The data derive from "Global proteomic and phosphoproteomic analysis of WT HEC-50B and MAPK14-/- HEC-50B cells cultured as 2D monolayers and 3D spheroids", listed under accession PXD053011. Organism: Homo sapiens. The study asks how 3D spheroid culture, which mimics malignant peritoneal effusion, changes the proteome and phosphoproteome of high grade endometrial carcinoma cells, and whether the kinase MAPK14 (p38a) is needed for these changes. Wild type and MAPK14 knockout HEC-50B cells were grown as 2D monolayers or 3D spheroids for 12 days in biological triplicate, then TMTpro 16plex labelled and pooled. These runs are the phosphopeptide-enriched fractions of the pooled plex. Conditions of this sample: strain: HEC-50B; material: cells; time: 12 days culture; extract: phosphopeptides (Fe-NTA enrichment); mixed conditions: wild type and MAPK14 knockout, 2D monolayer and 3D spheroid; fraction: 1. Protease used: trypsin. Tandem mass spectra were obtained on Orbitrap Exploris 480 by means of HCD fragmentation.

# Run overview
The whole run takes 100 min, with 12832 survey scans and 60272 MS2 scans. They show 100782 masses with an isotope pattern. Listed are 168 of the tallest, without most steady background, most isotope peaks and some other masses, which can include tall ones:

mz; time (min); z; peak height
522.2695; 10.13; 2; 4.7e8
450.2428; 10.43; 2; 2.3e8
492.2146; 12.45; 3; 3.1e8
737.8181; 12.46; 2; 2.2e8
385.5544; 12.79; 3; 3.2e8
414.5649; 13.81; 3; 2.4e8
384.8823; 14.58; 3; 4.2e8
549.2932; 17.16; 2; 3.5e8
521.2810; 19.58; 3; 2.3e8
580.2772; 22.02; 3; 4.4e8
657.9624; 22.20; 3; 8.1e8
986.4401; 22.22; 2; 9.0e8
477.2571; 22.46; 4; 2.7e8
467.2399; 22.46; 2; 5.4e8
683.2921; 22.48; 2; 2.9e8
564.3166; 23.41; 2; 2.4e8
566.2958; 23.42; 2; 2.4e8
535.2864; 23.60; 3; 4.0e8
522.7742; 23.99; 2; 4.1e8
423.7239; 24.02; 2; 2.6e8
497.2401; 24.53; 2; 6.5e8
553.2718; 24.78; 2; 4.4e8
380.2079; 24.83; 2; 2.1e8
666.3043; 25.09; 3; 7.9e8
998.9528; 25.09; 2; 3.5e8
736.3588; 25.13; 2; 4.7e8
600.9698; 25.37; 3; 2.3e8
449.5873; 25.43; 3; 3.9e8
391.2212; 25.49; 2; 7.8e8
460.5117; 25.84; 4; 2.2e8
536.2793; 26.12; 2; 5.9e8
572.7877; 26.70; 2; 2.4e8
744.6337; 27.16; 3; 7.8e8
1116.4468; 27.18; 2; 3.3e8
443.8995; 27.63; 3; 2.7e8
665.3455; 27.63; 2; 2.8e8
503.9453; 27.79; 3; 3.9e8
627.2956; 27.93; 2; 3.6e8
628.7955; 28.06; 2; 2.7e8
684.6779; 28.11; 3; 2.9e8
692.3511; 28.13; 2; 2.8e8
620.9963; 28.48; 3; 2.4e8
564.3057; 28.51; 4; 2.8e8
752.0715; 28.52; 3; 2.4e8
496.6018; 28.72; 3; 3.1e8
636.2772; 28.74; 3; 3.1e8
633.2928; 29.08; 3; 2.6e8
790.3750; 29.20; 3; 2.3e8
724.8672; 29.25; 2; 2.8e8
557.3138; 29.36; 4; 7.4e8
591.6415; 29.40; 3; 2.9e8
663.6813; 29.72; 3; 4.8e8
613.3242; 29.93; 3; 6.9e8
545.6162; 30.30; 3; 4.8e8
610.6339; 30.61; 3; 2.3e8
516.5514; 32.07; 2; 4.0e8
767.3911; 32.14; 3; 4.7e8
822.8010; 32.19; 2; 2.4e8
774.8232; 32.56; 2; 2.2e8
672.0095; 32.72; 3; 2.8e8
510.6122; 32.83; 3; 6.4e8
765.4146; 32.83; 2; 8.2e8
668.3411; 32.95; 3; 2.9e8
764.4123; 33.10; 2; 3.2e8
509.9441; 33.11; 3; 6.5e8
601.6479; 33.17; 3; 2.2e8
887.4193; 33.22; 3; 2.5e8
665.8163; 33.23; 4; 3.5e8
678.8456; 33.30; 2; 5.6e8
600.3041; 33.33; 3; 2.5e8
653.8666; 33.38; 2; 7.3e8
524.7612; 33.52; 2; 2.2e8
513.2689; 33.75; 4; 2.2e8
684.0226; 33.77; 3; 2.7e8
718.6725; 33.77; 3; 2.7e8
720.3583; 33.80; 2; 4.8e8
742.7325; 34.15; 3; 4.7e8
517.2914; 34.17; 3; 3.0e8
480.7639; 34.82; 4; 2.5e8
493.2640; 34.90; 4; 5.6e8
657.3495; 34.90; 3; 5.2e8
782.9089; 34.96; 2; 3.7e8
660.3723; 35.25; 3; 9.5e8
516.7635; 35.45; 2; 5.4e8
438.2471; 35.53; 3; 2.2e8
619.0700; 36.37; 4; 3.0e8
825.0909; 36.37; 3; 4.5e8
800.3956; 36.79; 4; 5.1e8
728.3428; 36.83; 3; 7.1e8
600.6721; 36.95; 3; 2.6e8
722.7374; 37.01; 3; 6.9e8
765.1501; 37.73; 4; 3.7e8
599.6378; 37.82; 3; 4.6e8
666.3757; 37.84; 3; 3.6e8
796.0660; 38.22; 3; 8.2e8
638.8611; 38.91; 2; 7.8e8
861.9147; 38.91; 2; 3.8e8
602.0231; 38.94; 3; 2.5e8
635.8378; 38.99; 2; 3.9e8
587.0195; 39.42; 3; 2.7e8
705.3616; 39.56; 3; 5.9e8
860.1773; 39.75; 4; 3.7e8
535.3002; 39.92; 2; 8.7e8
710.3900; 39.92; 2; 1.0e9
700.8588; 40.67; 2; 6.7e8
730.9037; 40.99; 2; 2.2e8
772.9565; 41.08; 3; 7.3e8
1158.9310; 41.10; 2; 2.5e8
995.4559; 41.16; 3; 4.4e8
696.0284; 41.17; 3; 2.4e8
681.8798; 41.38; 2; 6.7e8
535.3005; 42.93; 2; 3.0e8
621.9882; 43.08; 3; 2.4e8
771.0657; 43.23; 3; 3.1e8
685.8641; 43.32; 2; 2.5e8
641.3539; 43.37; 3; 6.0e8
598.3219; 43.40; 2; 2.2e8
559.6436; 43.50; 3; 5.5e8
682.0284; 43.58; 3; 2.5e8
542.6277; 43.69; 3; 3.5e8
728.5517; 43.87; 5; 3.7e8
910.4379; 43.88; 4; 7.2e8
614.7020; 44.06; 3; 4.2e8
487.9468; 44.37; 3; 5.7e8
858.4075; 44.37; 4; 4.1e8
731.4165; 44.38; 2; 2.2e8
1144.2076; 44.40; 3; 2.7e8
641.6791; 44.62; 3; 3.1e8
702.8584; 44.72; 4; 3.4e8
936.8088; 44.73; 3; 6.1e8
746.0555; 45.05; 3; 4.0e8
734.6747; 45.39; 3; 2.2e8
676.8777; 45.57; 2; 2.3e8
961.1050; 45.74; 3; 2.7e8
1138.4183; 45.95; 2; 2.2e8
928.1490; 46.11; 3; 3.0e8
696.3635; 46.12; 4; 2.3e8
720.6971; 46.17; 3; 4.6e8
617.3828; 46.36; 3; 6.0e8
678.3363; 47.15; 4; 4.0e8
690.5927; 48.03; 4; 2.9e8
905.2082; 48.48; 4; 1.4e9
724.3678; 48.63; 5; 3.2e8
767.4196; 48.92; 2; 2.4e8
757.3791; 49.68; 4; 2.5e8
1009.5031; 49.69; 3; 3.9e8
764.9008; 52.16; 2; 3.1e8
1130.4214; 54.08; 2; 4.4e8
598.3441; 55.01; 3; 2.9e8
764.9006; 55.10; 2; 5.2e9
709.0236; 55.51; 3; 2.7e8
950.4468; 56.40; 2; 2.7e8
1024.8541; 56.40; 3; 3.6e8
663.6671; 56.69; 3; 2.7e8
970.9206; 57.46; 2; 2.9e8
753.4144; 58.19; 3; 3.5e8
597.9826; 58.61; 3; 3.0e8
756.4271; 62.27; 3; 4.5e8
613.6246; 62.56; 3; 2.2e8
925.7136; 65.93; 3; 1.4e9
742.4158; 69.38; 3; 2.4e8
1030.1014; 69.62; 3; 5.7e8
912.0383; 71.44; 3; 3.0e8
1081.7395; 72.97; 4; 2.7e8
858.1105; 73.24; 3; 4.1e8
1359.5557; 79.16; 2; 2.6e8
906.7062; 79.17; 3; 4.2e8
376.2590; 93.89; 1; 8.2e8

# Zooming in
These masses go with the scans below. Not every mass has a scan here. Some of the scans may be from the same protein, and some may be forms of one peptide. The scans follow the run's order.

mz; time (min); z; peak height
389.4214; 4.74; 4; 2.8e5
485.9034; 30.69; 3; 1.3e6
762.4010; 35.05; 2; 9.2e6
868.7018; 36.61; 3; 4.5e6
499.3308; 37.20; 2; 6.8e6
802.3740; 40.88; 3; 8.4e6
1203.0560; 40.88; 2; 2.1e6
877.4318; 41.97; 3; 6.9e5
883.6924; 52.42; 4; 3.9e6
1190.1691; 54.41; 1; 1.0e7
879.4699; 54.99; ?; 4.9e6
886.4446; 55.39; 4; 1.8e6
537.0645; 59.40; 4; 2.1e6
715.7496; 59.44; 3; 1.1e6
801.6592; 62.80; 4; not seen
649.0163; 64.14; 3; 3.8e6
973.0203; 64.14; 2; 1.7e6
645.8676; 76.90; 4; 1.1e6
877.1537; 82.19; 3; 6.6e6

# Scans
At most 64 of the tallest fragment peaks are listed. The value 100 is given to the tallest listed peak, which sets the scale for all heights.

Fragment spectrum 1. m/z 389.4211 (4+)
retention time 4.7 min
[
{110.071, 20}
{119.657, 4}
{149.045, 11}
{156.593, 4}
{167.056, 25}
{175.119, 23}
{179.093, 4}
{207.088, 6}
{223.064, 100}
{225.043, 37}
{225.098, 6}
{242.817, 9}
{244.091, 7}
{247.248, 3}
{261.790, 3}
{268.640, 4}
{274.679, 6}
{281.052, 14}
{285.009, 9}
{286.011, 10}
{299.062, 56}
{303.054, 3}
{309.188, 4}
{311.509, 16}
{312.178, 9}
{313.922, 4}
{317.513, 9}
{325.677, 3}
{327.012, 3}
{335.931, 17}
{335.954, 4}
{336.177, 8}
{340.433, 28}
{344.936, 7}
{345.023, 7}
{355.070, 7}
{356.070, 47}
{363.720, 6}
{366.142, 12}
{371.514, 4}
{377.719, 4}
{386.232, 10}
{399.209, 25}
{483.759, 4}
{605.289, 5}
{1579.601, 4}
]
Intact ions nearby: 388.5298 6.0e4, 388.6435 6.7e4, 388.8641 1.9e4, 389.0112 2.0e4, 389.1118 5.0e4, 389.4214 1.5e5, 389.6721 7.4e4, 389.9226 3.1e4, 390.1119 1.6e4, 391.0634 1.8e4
Fragment assignments: 175.12 -> y1, 312.18 -> y2, 156.59 -> y2++, 399.21 -> y3, 268.64 -> y4++, 274.68 -> b2++, 605.29 -> y5-H3PO4, 309.19 -> b3-H3PO4++, 377.72 -> b4-H3PO4++, 110.07 -> immonium H
Proposed peptide: [+304.2071]-SRS[+79.9663]HS[+79.9663]HSHR
Reliability: fair
Alternative assignments: [+304.2071]-S[+79.9663]RSHS[+79.9663]HSHR - speculative
These differ only in where the modification sits.
Protein: Transformer-2 protein homolog alpha (TRA2A, Q13595)

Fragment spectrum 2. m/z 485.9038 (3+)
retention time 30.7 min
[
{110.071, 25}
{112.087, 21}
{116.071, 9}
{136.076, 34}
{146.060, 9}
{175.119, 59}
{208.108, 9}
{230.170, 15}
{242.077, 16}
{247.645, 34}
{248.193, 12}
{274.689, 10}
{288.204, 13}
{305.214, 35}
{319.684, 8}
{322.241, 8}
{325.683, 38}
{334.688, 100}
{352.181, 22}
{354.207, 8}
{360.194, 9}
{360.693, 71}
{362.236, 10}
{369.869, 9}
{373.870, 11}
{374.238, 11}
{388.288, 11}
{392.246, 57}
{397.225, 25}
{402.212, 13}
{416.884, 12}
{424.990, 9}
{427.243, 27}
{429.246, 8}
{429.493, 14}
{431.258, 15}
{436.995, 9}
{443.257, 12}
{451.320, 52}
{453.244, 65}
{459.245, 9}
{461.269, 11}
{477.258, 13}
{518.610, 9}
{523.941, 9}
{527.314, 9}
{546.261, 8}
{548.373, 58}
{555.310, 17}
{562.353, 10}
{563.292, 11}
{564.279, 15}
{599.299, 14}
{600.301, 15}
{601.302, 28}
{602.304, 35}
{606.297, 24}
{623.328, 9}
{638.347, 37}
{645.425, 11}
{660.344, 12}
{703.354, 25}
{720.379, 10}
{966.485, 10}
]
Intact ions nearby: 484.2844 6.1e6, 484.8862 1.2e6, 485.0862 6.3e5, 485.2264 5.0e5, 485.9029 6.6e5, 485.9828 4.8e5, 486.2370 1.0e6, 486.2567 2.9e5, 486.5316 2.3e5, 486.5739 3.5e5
Fragment assignments: 175.12 -> y1, 247.65 -> y3++, 623.33 -> y4, 720.38 -> y5, 360.69 -> y5++, 392.25 -> b1, 555.31 -> b2, 477.26 -> y3-NH3, 606.30 -> y4-NH3, 703.35 -> y5-NH3, 352.18 -> y5-NH3++, 402.21 -> y6-H3PO4++, 966.49 -> y7-H3PO4, 638.35 -> b3-H3PO4, 527.31 -> a2, 453.24 -> prec-H3PO4+++, 112.09 -> immonium R-NH3, 136.08 -> immonium Y, 305.21 -> cleaved tag
Proposed peptide: [+304.2071]-SYT[+79.9663]PEYRR
Reliability: firm
Alternative assignments: none in contention
Protein: Transformer-2 protein homolog alpha (TRA2A, Q13595)

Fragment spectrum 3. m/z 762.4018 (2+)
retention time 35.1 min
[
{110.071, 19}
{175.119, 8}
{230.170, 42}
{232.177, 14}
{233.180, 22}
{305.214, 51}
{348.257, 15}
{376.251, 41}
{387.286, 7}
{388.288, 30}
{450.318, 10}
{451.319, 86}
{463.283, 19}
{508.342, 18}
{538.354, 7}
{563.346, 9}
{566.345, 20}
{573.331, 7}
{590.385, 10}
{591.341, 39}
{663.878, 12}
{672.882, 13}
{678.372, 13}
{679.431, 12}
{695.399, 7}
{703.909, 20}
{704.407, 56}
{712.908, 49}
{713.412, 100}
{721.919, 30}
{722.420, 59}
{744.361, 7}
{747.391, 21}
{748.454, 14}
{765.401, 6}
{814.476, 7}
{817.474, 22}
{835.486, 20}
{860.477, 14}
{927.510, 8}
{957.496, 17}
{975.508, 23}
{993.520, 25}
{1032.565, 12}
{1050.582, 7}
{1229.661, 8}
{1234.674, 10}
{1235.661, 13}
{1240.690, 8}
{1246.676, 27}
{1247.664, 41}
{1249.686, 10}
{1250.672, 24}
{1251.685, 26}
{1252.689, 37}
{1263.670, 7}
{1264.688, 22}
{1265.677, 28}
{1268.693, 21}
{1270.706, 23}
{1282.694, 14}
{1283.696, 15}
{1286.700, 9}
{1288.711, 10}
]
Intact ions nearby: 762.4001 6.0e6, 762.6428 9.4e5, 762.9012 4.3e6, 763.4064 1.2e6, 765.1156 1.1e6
Fragment assignments: 451.32 -> y1, 566.35 -> y2, 679.43 -> y3, 376.25 -> b1, 463.28 -> b2, 591.34 -> b3, 678.37 -> b4, 748.45 -> y4-H3PO4, 835.49 -> y5-H3PO4, 1050.58 -> y7-H3PO4, 573.33 -> b3-H2O, 747.39 -> b5-H3PO4, 860.48 -> b6-H3PO4, 975.51 -> b7-H3PO4, 348.26 -> a1, 563.35 -> a3, 713.41 -> prec-H3PO4++, 305.21 -> cleaved tag
Proposed peptide: [+304.2071]-ASQSS[+79.9663]LDK[+304.2071]
Reliability: firm
Alternative assignments: none in contention
Protein: C-Jun-amino-terminal kinase-interacting protein 4 (SPAG9, O60271)

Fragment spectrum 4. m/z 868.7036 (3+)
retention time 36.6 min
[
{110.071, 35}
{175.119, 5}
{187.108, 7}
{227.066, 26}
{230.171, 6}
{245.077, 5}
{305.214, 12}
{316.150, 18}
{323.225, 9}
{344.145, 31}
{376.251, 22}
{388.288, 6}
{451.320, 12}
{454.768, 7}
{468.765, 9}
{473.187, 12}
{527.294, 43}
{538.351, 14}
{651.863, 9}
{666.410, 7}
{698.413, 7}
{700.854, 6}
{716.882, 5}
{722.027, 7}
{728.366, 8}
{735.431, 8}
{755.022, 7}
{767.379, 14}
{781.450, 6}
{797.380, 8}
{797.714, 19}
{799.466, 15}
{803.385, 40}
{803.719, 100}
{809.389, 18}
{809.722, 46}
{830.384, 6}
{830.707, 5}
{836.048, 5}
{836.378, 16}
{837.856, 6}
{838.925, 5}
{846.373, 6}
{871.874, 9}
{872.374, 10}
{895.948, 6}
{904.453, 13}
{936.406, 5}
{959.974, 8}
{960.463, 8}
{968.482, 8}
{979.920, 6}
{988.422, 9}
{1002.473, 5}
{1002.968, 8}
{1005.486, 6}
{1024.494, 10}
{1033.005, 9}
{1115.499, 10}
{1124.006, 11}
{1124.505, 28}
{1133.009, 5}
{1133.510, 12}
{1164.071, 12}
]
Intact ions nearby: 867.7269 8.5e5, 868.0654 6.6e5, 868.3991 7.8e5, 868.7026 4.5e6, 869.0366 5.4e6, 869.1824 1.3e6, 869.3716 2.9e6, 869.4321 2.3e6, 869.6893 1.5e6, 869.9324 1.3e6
Fragment assignments: 451.32 -> y1, 538.35 -> y2, 666.41 -> y3, 245.08 -> b2, 344.15 -> b3, 473.19 -> b4, 735.43 -> y4-H3PO4, 700.85 -> y9-H3PO4++, 936.41 -> y12-NH3++, 227.07 -> b2-H2O, 316.15 -> a3, 836.05 -> prec-H3PO4+++, 305.21 -> cleaved tag
Proposed peptide: [+42.0106]-SDVEENNFEGRES[+79.9663]RS[+79.9663]QSK[+304.2071]
Reliability: good
Alternative assignments: none in contention
Protein: Transformer-2 protein homolog alpha (TRA2A, Q13595)

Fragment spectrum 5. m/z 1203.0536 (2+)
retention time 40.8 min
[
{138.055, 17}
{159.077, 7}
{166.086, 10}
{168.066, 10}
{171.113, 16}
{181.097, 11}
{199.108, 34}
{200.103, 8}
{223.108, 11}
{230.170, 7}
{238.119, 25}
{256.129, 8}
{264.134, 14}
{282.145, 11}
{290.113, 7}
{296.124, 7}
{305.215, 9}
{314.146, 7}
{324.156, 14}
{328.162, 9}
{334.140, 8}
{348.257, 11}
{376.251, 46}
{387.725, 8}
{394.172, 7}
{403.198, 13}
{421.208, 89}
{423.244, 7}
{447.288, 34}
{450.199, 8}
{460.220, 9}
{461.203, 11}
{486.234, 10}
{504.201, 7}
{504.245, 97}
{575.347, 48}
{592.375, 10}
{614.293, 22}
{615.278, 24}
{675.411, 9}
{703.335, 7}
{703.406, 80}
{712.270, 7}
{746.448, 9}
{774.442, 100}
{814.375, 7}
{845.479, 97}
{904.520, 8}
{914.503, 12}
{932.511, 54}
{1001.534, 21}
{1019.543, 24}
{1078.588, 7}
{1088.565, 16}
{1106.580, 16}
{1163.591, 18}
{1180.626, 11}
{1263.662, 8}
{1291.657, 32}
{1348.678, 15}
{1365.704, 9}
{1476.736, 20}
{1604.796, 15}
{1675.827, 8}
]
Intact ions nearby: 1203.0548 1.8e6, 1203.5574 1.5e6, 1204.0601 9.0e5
Fragment assignments: 166.09 -> y1, 223.11 -> y2, 324.16 -> y3, 421.21 -> y4, 376.25 -> b1, 447.29 -> b2, 575.35 -> b3, 703.41 -> b4, 774.44 -> b5, 845.48 -> b6, 932.51 -> b7, 1019.54 -> b8, 1106.58 -> b9, 1163.59 -> b10, 1291.66 -> b11, 1348.68 -> b12, 1476.74 -> b13, 1604.80 -> b14, 1675.83 -> b15, 403.20 -> y4-H2O, 504.25 -> y5-H3PO4, 712.27 -> y6-H2O, 703.34 -> y7-H3PO4, 914.50 -> b7-H2O, 1001.53 -> b8-H2O, 1088.57 -> b9-H2O, 348.26 -> a1, 675.41 -> a4, 746.45 -> a5, 904.52 -> a7, 1078.59 -> a9, 1263.66 -> a11, 159.08 -> internal AS, 171.11 -> internal PT-CO, 181.10 -> internal PT-H2O, 199.11 -> internal PT, 200.10 -> internal AQ, 238.12 -> internal PTG-H2O, 256.13 -> internal PTG, 314.15 -> internal QGQ, 328.16 -> internal AQQ, 305.22 -> cleaved tag
Proposed peptide: [+304.2071]-AAQQAASSSGQGQQAQT[+79.9663]PTGF
Reliability: firm
Alternative assignments: none in contention
Protein: Isoform 3 of Casein kinase I isoform alpha (CSNK1A1, P48729-3)

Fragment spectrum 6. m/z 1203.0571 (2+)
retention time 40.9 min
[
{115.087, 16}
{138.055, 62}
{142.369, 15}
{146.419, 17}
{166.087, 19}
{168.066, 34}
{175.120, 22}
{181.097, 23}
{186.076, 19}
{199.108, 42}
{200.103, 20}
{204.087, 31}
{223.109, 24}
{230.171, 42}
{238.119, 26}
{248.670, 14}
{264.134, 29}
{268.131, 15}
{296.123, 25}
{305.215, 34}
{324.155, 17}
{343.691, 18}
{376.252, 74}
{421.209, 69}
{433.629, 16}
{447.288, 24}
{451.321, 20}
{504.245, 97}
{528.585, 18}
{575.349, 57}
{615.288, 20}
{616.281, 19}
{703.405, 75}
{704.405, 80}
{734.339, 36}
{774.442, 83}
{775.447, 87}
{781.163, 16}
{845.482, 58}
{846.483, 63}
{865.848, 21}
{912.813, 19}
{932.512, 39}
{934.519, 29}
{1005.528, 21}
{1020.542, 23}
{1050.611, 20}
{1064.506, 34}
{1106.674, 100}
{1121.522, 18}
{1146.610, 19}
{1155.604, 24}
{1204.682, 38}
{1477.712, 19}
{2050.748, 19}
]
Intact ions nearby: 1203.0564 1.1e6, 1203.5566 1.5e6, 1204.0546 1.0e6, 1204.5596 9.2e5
Same precursor as scan 5 and at about the same time. Shared peaks include scan 5's b4, b5, b6, b7, y1, y2, y3 and y4.
Fragment assignments: 166.09 -> y1, 223.11 -> y2, 324.16 -> y3, 421.21 -> y4, 376.25 -> b1, 447.29 -> b2, 575.35 -> b3, 703.41 -> b4, 774.44 -> b5, 845.48 -> b6, 932.51 -> b7, 504.25 -> y5-H3PO4, 305.22 -> cleaved tag, 846.48 -> b6 M+1
Proposed peptide: [+304.2071]-AAQQAASSSGQGQQAQT[+79.9663]PTGF
Reliability: good
Alternative assignments: none in contention
Protein: Isoform 3 of Casein kinase I isoform alpha (CSNK1A1, P48729-3)

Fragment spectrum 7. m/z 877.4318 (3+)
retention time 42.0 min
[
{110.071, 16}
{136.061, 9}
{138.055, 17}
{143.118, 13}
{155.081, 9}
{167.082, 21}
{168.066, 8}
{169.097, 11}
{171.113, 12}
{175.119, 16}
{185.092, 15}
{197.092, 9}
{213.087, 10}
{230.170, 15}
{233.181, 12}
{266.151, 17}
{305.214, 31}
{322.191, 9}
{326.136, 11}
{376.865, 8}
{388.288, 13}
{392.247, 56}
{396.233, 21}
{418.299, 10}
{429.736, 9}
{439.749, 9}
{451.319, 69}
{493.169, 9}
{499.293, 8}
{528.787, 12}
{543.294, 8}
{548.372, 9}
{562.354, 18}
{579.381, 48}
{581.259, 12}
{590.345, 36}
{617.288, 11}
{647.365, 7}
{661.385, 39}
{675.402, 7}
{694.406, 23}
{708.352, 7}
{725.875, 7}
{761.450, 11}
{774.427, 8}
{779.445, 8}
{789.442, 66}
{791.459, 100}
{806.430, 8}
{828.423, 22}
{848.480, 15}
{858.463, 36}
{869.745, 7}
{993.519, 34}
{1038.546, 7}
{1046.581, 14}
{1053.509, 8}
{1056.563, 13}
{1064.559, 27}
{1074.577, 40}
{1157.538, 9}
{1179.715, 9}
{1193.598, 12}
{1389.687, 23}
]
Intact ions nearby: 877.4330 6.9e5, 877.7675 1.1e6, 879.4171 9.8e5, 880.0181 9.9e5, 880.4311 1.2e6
Fragment assignments: 451.32 -> y1, 579.38 -> y2, 694.41 -> y3, 791.46 -> y4, 396.23 -> y4++, 439.75 -> y5++, 993.52 -> y6, 1064.56 -> y7, 1193.60 -> y8, 392.25 -> b1, 590.35 -> b3, 661.39 -> b4, 789.44 -> b5, 774.43 -> y4-NH3, 858.46 -> b6-H3PO4, 1056.56 -> b8-H3PO4, 562.35 -> a3, 761.45 -> a5, 167.08 -> internal PS-H2O, 185.09 -> internal PS, 213.09 -> internal PD, 305.21 -> cleaved tag
Proposed peptide: [+304.2071]-SPTAQS[+79.9663]PTPSVEADSPDQK[+304.2071]
Reliability: firm
Alternative assignments: none in contention
Protein: GRAM domain-containing protein 2B (GRAMD2B, Q96HH9)

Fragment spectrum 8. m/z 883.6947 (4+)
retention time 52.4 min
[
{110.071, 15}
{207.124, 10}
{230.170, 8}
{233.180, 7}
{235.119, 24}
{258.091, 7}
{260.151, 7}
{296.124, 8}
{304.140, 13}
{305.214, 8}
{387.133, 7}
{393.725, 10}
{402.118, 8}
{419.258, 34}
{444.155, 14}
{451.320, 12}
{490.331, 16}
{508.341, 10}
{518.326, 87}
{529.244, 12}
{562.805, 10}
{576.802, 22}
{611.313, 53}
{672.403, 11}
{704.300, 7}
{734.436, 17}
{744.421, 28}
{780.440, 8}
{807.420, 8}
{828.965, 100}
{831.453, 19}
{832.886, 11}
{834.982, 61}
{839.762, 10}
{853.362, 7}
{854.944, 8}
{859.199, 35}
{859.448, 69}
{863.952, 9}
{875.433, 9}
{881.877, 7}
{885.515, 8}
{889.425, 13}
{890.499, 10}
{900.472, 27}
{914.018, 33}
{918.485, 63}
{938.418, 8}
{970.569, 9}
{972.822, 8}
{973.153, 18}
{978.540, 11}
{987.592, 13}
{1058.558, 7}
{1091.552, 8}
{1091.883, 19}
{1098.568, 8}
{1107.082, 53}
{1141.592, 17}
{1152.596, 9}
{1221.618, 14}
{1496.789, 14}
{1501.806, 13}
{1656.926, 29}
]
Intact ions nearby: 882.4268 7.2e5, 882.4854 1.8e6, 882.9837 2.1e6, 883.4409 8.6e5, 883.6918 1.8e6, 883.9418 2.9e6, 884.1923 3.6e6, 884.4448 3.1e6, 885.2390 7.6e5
Fragment assignments: 451.32 -> y1, 508.34 -> y2, 734.44 -> y4, 987.59 -> y6, 672.40 -> y10++, 780.44 -> y12++, 1656.93 -> y13, 828.97 -> y13++, 885.52 -> y14++, 914.02 -> y15++, 978.54 -> y16++, 1058.56 -> y17++, 1107.08 -> y18++, 419.26 -> b1, 518.33 -> b2, 744.42 -> b4, 831.45 -> b5, 918.49 -> b6, 1152.60 -> b8, 576.80 -> b8++, 853.36 -> b12++, 881.88 -> b13++, 938.42 -> b14++, 970.57 -> y6-NH3, 1098.57 -> y18-NH3++, 1141.59 -> y19-H3PO4++, 900.47 -> b6-H2O, 1221.62 -> b9-H3PO4, 611.31 -> b9-H3PO4++, 832.89 -> b13-H3PO4++, 889.43 -> b14-H3PO4++, 490.33 -> a2, 859.20 -> prec-H3PO4++++, 207.12 -> internal PH-CO, 235.12 -> internal PH, 258.09 -> internal PC[+57.0215], 387.13 -> internal PC[+57.0215]E, 402.12 -> internal PHS[+79.9663], 444.16 -> internal PC[+57.0215]EG, 110.07 -> immonium H, 305.21 -> cleaved tag, 859.45 -> prec-H3PO4++++ M+1
Proposed peptide: [+304.2071]-NVPESSPHS[+79.9663]PC[+57.0215]EGLPSEAALTPRPEGK[+304.2071]
Reliability: firm
Alternative assignments: none in contention
Protein: Zinc finger SWIM domain-containing protein 8 (ZSWIM8, A7E2V4)

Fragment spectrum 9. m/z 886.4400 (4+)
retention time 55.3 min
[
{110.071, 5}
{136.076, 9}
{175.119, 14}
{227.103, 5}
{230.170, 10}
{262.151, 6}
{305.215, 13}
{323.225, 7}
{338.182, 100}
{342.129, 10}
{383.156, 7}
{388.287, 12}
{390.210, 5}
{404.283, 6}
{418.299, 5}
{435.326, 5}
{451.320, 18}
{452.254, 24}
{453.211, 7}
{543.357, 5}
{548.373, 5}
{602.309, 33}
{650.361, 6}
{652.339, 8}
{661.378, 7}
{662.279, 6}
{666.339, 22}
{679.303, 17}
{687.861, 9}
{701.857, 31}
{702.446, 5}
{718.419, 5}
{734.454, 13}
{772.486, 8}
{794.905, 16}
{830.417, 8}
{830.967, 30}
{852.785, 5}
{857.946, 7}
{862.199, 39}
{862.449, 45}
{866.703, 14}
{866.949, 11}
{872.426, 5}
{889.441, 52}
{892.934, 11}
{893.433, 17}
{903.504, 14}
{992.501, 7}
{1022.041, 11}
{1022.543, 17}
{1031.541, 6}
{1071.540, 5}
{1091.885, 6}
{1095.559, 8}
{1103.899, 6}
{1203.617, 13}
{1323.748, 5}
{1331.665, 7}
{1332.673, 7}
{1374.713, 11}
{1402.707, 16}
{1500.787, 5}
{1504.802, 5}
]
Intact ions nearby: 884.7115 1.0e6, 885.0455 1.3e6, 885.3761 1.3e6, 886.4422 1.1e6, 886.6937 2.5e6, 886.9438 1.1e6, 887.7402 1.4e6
Fragment assignments: 175.12 -> y1, 338.18 -> y2, 453.21 -> y3, 679.30 -> y5, 889.44 -> y7, 661.38 -> y8++, 830.97 -> y11++, 404.28 -> b1, 903.50 -> b5, 452.25 -> b5++, 1203.62 -> b8, 602.31 -> b8++, 1331.67 -> b9, 666.34 -> b9++, 1402.71 -> b10, 701.86 -> b10++, 662.28 -> y5-NH3, 1022.04 -> y15-H3PO4++, 543.36 -> b2-NH3, 892.93 -> b14-H3PO4++, 1374.71 -> a10, 227.10 -> internal PE, 342.13 -> internal PED, 772.49 -> internal PELK[+304.2071], 136.08 -> immonium Y, 305.22 -> cleaved tag, 893.43 -> b14-H3PO4++ M+1, 1022.54 -> y15-H3PO4++ M+1, 1332.67 -> b9 M+1
Proposed peptide: [+304.2071]-VRPMDGQDQAPSES[+79.9663]PELK[+304.2071]PLPEDYR
Reliability: fair
Alternative assignments: [+304.2071]-VRPMDGQDQAPS[+79.9663]ESPELK[+304.2071]PLPEDYR - speculative
These differ only in where the modification sits.
Protein: AF4/FMR2 family member 1 (AFF1, P51825)

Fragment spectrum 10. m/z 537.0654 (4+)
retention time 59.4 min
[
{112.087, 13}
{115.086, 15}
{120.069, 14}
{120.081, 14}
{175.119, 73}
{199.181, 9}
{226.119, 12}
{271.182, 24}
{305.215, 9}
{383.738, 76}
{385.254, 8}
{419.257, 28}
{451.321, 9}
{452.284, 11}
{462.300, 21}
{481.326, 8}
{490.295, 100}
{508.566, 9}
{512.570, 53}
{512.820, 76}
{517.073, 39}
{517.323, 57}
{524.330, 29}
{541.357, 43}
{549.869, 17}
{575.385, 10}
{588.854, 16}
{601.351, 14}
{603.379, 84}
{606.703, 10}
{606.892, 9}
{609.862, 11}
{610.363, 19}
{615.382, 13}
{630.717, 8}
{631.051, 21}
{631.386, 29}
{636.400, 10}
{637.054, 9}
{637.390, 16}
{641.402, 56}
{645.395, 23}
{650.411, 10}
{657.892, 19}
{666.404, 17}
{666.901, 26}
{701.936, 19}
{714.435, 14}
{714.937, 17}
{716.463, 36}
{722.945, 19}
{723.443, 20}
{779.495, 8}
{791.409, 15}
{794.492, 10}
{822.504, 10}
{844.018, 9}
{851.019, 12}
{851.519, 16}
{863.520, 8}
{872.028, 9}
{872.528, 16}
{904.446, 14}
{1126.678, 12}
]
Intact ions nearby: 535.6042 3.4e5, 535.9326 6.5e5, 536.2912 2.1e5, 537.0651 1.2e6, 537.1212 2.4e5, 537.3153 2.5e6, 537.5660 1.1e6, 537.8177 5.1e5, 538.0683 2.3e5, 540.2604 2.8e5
Fragment assignments: 175.12 -> y1, 541.36 -> y4, 271.18 -> y4++, 383.74 -> y6++, 419.26 -> b2, 490.30 -> b3, 603.38 -> b4, 716.46 -> b5, 549.87 -> b8++, 606.89 -> b9++, 524.33 -> y4-NH3, 609.86 -> y10-H3PO4++, 666.40 -> y11-H3PO4++, 722.95 -> y12-H3PO4++, 779.50 -> y13-H3PO4++, 641.40 -> b10-H3PO4++, 462.30 -> a3, 575.39 -> a4, 512.57 -> prec-H3PO4++++, 226.12 -> internal PQ, 112.09 -> immonium R-NH3, 305.22 -> cleaved tag, 512.82 -> prec-H3PO4++++ M+1, 666.90 -> y11-H3PO4++ M+1, 723.44 -> y12-H3PO4++ M+1
Proposed peptide: [+304.2071]-GGALLLLRNS[+79.9663]PQPLRR
Reliability: firm
Alternative assignments: none in contention
Protein: Isoform 2 of Serine/threonine-protein kinase TAO2 (TAOK2, Q9UL54-2)

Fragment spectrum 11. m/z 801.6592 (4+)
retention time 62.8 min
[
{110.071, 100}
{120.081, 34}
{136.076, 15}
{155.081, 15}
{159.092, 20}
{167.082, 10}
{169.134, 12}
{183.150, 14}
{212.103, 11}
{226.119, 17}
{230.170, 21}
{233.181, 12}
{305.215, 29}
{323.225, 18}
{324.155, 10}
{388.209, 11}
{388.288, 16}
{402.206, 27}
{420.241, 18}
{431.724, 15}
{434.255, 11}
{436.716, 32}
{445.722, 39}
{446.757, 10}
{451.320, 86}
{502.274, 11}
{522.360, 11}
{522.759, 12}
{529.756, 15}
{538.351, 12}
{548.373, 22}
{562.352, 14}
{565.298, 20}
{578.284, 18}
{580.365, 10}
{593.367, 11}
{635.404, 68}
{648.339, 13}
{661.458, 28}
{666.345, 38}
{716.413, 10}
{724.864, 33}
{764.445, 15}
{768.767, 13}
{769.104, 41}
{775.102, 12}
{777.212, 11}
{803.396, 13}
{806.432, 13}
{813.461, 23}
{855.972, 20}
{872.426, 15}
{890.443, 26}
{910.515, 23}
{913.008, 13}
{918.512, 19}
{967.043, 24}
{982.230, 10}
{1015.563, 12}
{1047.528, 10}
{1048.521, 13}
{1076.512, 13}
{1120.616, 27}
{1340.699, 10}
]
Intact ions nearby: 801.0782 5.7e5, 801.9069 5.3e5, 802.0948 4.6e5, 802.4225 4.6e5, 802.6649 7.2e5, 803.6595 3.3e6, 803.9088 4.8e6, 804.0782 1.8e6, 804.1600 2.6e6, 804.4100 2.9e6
Fragment assignments: 451.32 -> y1, 538.35 -> y2, 635.40 -> y3, 764.45 -> y4, 1120.62 -> y8, 434.26 -> b1, 565.30 -> b2, 666.35 -> b3, 803.40 -> b4, 402.21 -> b4++, 890.44 -> b5, 445.72 -> b5++, 1076.51 -> b6, 918.51 -> y6-H2O, 1340.70 -> y10-H3PO4, 967.04 -> y16-H3PO4++, 1015.56 -> y17-H3PO4++, 648.34 -> b3-H2O, 872.43 -> b5-H2O, 436.72 -> b5-H2O++, 529.76 -> b6-H2O++, 578.28 -> b7-H2O++, 1048.52 -> a6, 593.37 -> internal PPLTAI, 110.07 -> immonium H, 159.09 -> immonium W, 305.22 -> cleaved tag
Proposed peptide: [+304.2071]-EMTHSWPPPLTAIHT[+79.9663]PSTAEPSK[+304.2071]
Reliability: fair
Alternative assignments: [+304.2071]-EMTHSWPPPLT[+79.9663]AIHTPSTAEPSK[+304.2071] - speculative
These differ only in where the modification sits.
Protein: AF4/FMR2 family member 1 (AFF1, P51825)

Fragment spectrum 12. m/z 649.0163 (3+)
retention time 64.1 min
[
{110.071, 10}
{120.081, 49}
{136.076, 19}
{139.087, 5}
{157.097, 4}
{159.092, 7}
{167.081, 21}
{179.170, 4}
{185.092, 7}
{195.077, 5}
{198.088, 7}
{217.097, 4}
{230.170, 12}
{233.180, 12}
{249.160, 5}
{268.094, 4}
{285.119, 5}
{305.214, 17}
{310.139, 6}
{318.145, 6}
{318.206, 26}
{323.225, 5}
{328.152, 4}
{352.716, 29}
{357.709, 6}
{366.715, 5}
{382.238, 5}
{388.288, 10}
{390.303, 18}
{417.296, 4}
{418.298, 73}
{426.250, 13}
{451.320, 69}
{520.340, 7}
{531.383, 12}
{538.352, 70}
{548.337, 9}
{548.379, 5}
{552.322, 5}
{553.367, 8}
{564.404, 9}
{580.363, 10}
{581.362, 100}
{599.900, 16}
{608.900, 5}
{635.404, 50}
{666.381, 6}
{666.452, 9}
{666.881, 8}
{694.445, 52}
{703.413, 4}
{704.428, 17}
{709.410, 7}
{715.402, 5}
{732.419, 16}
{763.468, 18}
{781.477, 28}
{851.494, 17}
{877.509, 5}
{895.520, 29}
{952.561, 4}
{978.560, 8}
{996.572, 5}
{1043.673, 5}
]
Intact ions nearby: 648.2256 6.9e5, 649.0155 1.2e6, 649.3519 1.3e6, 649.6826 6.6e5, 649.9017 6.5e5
Fragment assignments: 451.32 -> y1, 538.35 -> y2, 635.40 -> y3, 318.21 -> y3++, 418.30 -> b1, 581.36 -> b2, 694.45 -> b3, 781.48 -> b4, 895.52 -> b5, 996.57 -> b6, 520.34 -> y2-H2O, 704.43 -> y4-H3PO4, 352.72 -> y4-H3PO4++, 851.49 -> y5-H3PO4, 426.25 -> y5-H3PO4++, 763.47 -> b4-H2O, 877.51 -> b5-H2O, 978.56 -> b6-H2O, 390.30 -> a1, 553.37 -> a2, 666.45 -> a3, 157.10 -> internal PS-CO, 167.08 -> internal PS-H2O, 185.09 -> internal PS, 120.08 -> immonium F, 136.08 -> immonium Y, 305.21 -> cleaved tag
Proposed peptide: [+304.2071]-IYISNTFS[+79.9663]PSK[+304.2071]
Reliability: firm
Alternative assignments: none in contention
Protein: SWI/SNF-related matrix-associated actin-dependent regulator of chromatin subfamily D member 2 (SMARCD2, Q92925)

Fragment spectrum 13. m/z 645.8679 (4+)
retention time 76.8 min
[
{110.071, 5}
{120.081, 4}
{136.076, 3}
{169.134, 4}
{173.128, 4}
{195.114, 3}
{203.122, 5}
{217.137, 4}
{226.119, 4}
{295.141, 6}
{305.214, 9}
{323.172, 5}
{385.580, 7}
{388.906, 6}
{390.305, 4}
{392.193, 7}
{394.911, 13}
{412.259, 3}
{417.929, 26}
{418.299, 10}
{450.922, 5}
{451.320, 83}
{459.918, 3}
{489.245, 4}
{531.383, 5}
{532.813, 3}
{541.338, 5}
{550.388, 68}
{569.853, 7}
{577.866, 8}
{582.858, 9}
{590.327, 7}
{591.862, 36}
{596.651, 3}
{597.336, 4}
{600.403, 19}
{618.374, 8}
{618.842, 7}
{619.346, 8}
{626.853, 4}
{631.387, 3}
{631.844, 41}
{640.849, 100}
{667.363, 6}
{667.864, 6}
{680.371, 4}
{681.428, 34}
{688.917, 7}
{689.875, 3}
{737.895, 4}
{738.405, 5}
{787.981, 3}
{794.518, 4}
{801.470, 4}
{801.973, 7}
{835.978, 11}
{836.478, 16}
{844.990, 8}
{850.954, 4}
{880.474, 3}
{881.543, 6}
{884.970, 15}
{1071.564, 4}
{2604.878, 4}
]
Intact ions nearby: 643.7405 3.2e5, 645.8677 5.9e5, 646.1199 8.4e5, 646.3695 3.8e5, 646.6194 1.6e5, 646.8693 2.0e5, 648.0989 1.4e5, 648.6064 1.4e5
Fragment assignments: 451.32 -> y1, 550.39 -> y2, 681.43 -> y3, 794.52 -> y4, 881.54 -> y5, 418.30 -> b1, 531.38 -> b2, 532.81 -> b6++, 590.33 -> b7++, 640.85 -> b8++, 600.40 -> b3-H3PO4, 680.37 -> b3-H2O, 541.34 -> b7-H3PO4++, 591.86 -> b8-H3PO4++, 631.84 -> b8-H2O++, 688.92 -> b10-H3PO4++, 801.47 -> b12-H3PO4++, 844.99 -> b13-H3PO4++, 884.97 -> b13-H2O++, 390.31 -> a1, 195.11 -> internal PP, 226.12 -> internal PQ, 323.17 -> internal PPQ, 305.21 -> cleaved tag, 801.97 -> b12-H3PO4++ M+1
Proposed peptide: [+304.2071]-LLS[+79.9663]PLRDTPPPQSLMVK[+304.2071]
Reliability: firm
Alternative assignments: none in contention
Protein: AF4/FMR2 family member 1 (AFF1, P51825)

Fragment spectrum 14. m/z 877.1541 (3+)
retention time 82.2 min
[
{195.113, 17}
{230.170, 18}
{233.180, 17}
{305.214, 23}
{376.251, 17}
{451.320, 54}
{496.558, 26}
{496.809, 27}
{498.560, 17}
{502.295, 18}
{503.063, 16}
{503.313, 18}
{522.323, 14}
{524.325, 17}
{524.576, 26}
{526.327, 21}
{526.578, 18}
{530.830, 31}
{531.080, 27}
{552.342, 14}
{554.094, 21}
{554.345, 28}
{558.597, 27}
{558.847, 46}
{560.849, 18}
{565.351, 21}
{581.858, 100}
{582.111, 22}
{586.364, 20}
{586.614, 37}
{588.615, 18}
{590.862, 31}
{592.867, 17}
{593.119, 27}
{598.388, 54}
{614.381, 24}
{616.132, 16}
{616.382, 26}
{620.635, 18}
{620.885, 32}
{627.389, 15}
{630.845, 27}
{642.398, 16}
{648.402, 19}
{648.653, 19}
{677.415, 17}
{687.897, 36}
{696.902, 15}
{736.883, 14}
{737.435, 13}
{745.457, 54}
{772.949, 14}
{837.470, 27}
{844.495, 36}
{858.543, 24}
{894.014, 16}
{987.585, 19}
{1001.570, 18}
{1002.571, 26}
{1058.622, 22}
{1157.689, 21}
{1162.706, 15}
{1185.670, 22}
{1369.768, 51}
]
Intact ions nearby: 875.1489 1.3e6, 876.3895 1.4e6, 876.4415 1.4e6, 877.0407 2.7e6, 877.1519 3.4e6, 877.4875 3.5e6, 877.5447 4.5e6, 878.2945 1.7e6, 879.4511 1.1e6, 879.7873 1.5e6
Fragment assignments: 451.32 -> y1, 598.39 -> y2, 745.46 -> y3, 858.54 -> y4, 987.59 -> y5, 1058.62 -> y6, 1157.69 -> y7, 1369.77 -> y9, 376.25 -> b1, 630.85 -> b6++, 736.88 -> b8++, 502.30 -> b3-H3PO4, 1162.71 -> b6-H3PO4, 581.86 -> b6-H3PO4++, 687.90 -> b8-H3PO4++, 737.44 -> b9-H3PO4++, 772.95 -> b10-H3PO4++, 837.47 -> b11-H3PO4++, 894.01 -> b12-H3PO4++, 844.50 -> prec-H3PO4+++, 305.21 -> cleaved tag
Proposed peptide: [+304.2071]-AGS[+79.9663]LK[+304.2071]DPDVAELFFK[+304.2071]
Reliability: firm
Alternative assignments: none in contention
Protein: Isoform 2 of Serine/threonine-protein kinase TAO2 (TAOK2, Q9UL54-2) (or a close relative)

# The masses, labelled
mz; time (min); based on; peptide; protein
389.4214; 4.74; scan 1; [+304.2071]-SRS[+79.9663]HS[+79.9663]HSHR (site uncertain); TRA2A
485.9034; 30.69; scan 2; [+304.2071]-SYT[+79.9663]PEYRR; TRA2A
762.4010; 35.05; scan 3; [+304.2071]-ASQSS[+79.9663]LDK[+304.2071]; SPAG9
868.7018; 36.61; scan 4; [+42.0106]-SDVEENNFEGRES[+79.9663]RS[+79.9663]QSK[+304.2071]; TRA2A
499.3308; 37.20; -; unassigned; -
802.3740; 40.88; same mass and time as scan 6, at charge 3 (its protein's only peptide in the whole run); [+304.2071]-AAQQAASSSGQGQQAQT[+79.9663]PTGF; CSNK1A1 (rests on one peptide)
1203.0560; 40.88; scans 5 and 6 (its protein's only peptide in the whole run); [+304.2071]-AAQQAASSSGQGQQAQT[+79.9663]PTGF; CSNK1A1 (rests on one peptide)
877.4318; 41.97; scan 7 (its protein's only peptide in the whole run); [+304.2071]-SPTAQS[+79.9663]PTPSVEADSPDQK[+304.2071]; GRAMD2B (rests on one peptide)
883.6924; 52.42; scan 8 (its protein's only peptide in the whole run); [+304.2071]-NVPESSPHS[+79.9663]PC[+57.0215]EGLPSEAALTPRPEGK[+304.2071]; ZSWIM8 (rests on one peptide)
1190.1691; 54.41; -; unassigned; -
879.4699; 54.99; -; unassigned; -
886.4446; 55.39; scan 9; [+304.2071]-VRPMDGQDQAPSES[+79.9663]PELK[+304.2071]PLPEDYR (site uncertain); AFF1
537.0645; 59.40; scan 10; [+304.2071]-GGALLLLRNS[+79.9663]PQPLRR; TAOK2
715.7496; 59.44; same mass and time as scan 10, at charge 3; [+304.2071]-GGALLLLRNS[+79.9663]PQPLRR; TAOK2
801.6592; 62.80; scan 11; [+304.2071]-EMTHSWPPPLTAIHT[+79.9663]PSTAEPSK[+304.2071] (site uncertain); AFF1
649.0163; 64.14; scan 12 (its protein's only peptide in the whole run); [+304.2071]-IYISNTFS[+79.9663]PSK[+304.2071]; SMARCD2 (rests on one peptide)
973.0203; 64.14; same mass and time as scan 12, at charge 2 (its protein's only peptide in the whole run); [+304.2071]-IYISNTFS[+79.9663]PSK[+304.2071]; SMARCD2 (rests on one peptide)
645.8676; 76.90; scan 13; [+304.2071]-LLS[+79.9663]PLRDTPPPQSLMVK[+304.2071]; AFF1
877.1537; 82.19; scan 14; [+304.2071]-AGS[+79.9663]LK[+304.2071]DPDVAELFFK[+304.2071]; TAOK2 (or a close relative)

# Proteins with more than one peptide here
- Scans 1, 2 and 4: 3 peptides of Transformer-2 protein homolog alpha (TRA2A, Q13595). These scans cover residues 2-19, 71-79 and 86-93 of its 282 residues.
- Scans 9, 11 and 13: 3 peptides of AF4/FMR2 family member 1 (AFF1, P51825). These scans cover residues 294-318, 362-384 and 748-764 of its 1210 residues.
- Scans 10 and 14: 2 peptides of Isoform 2 of Serine/threonine-protein kinase TAO2 (TAOK2, Q9UL54-2). These scans cover residues 7-21 and 993-1008 of its 1049 residues. 1 of the peptides could also come from a close relative.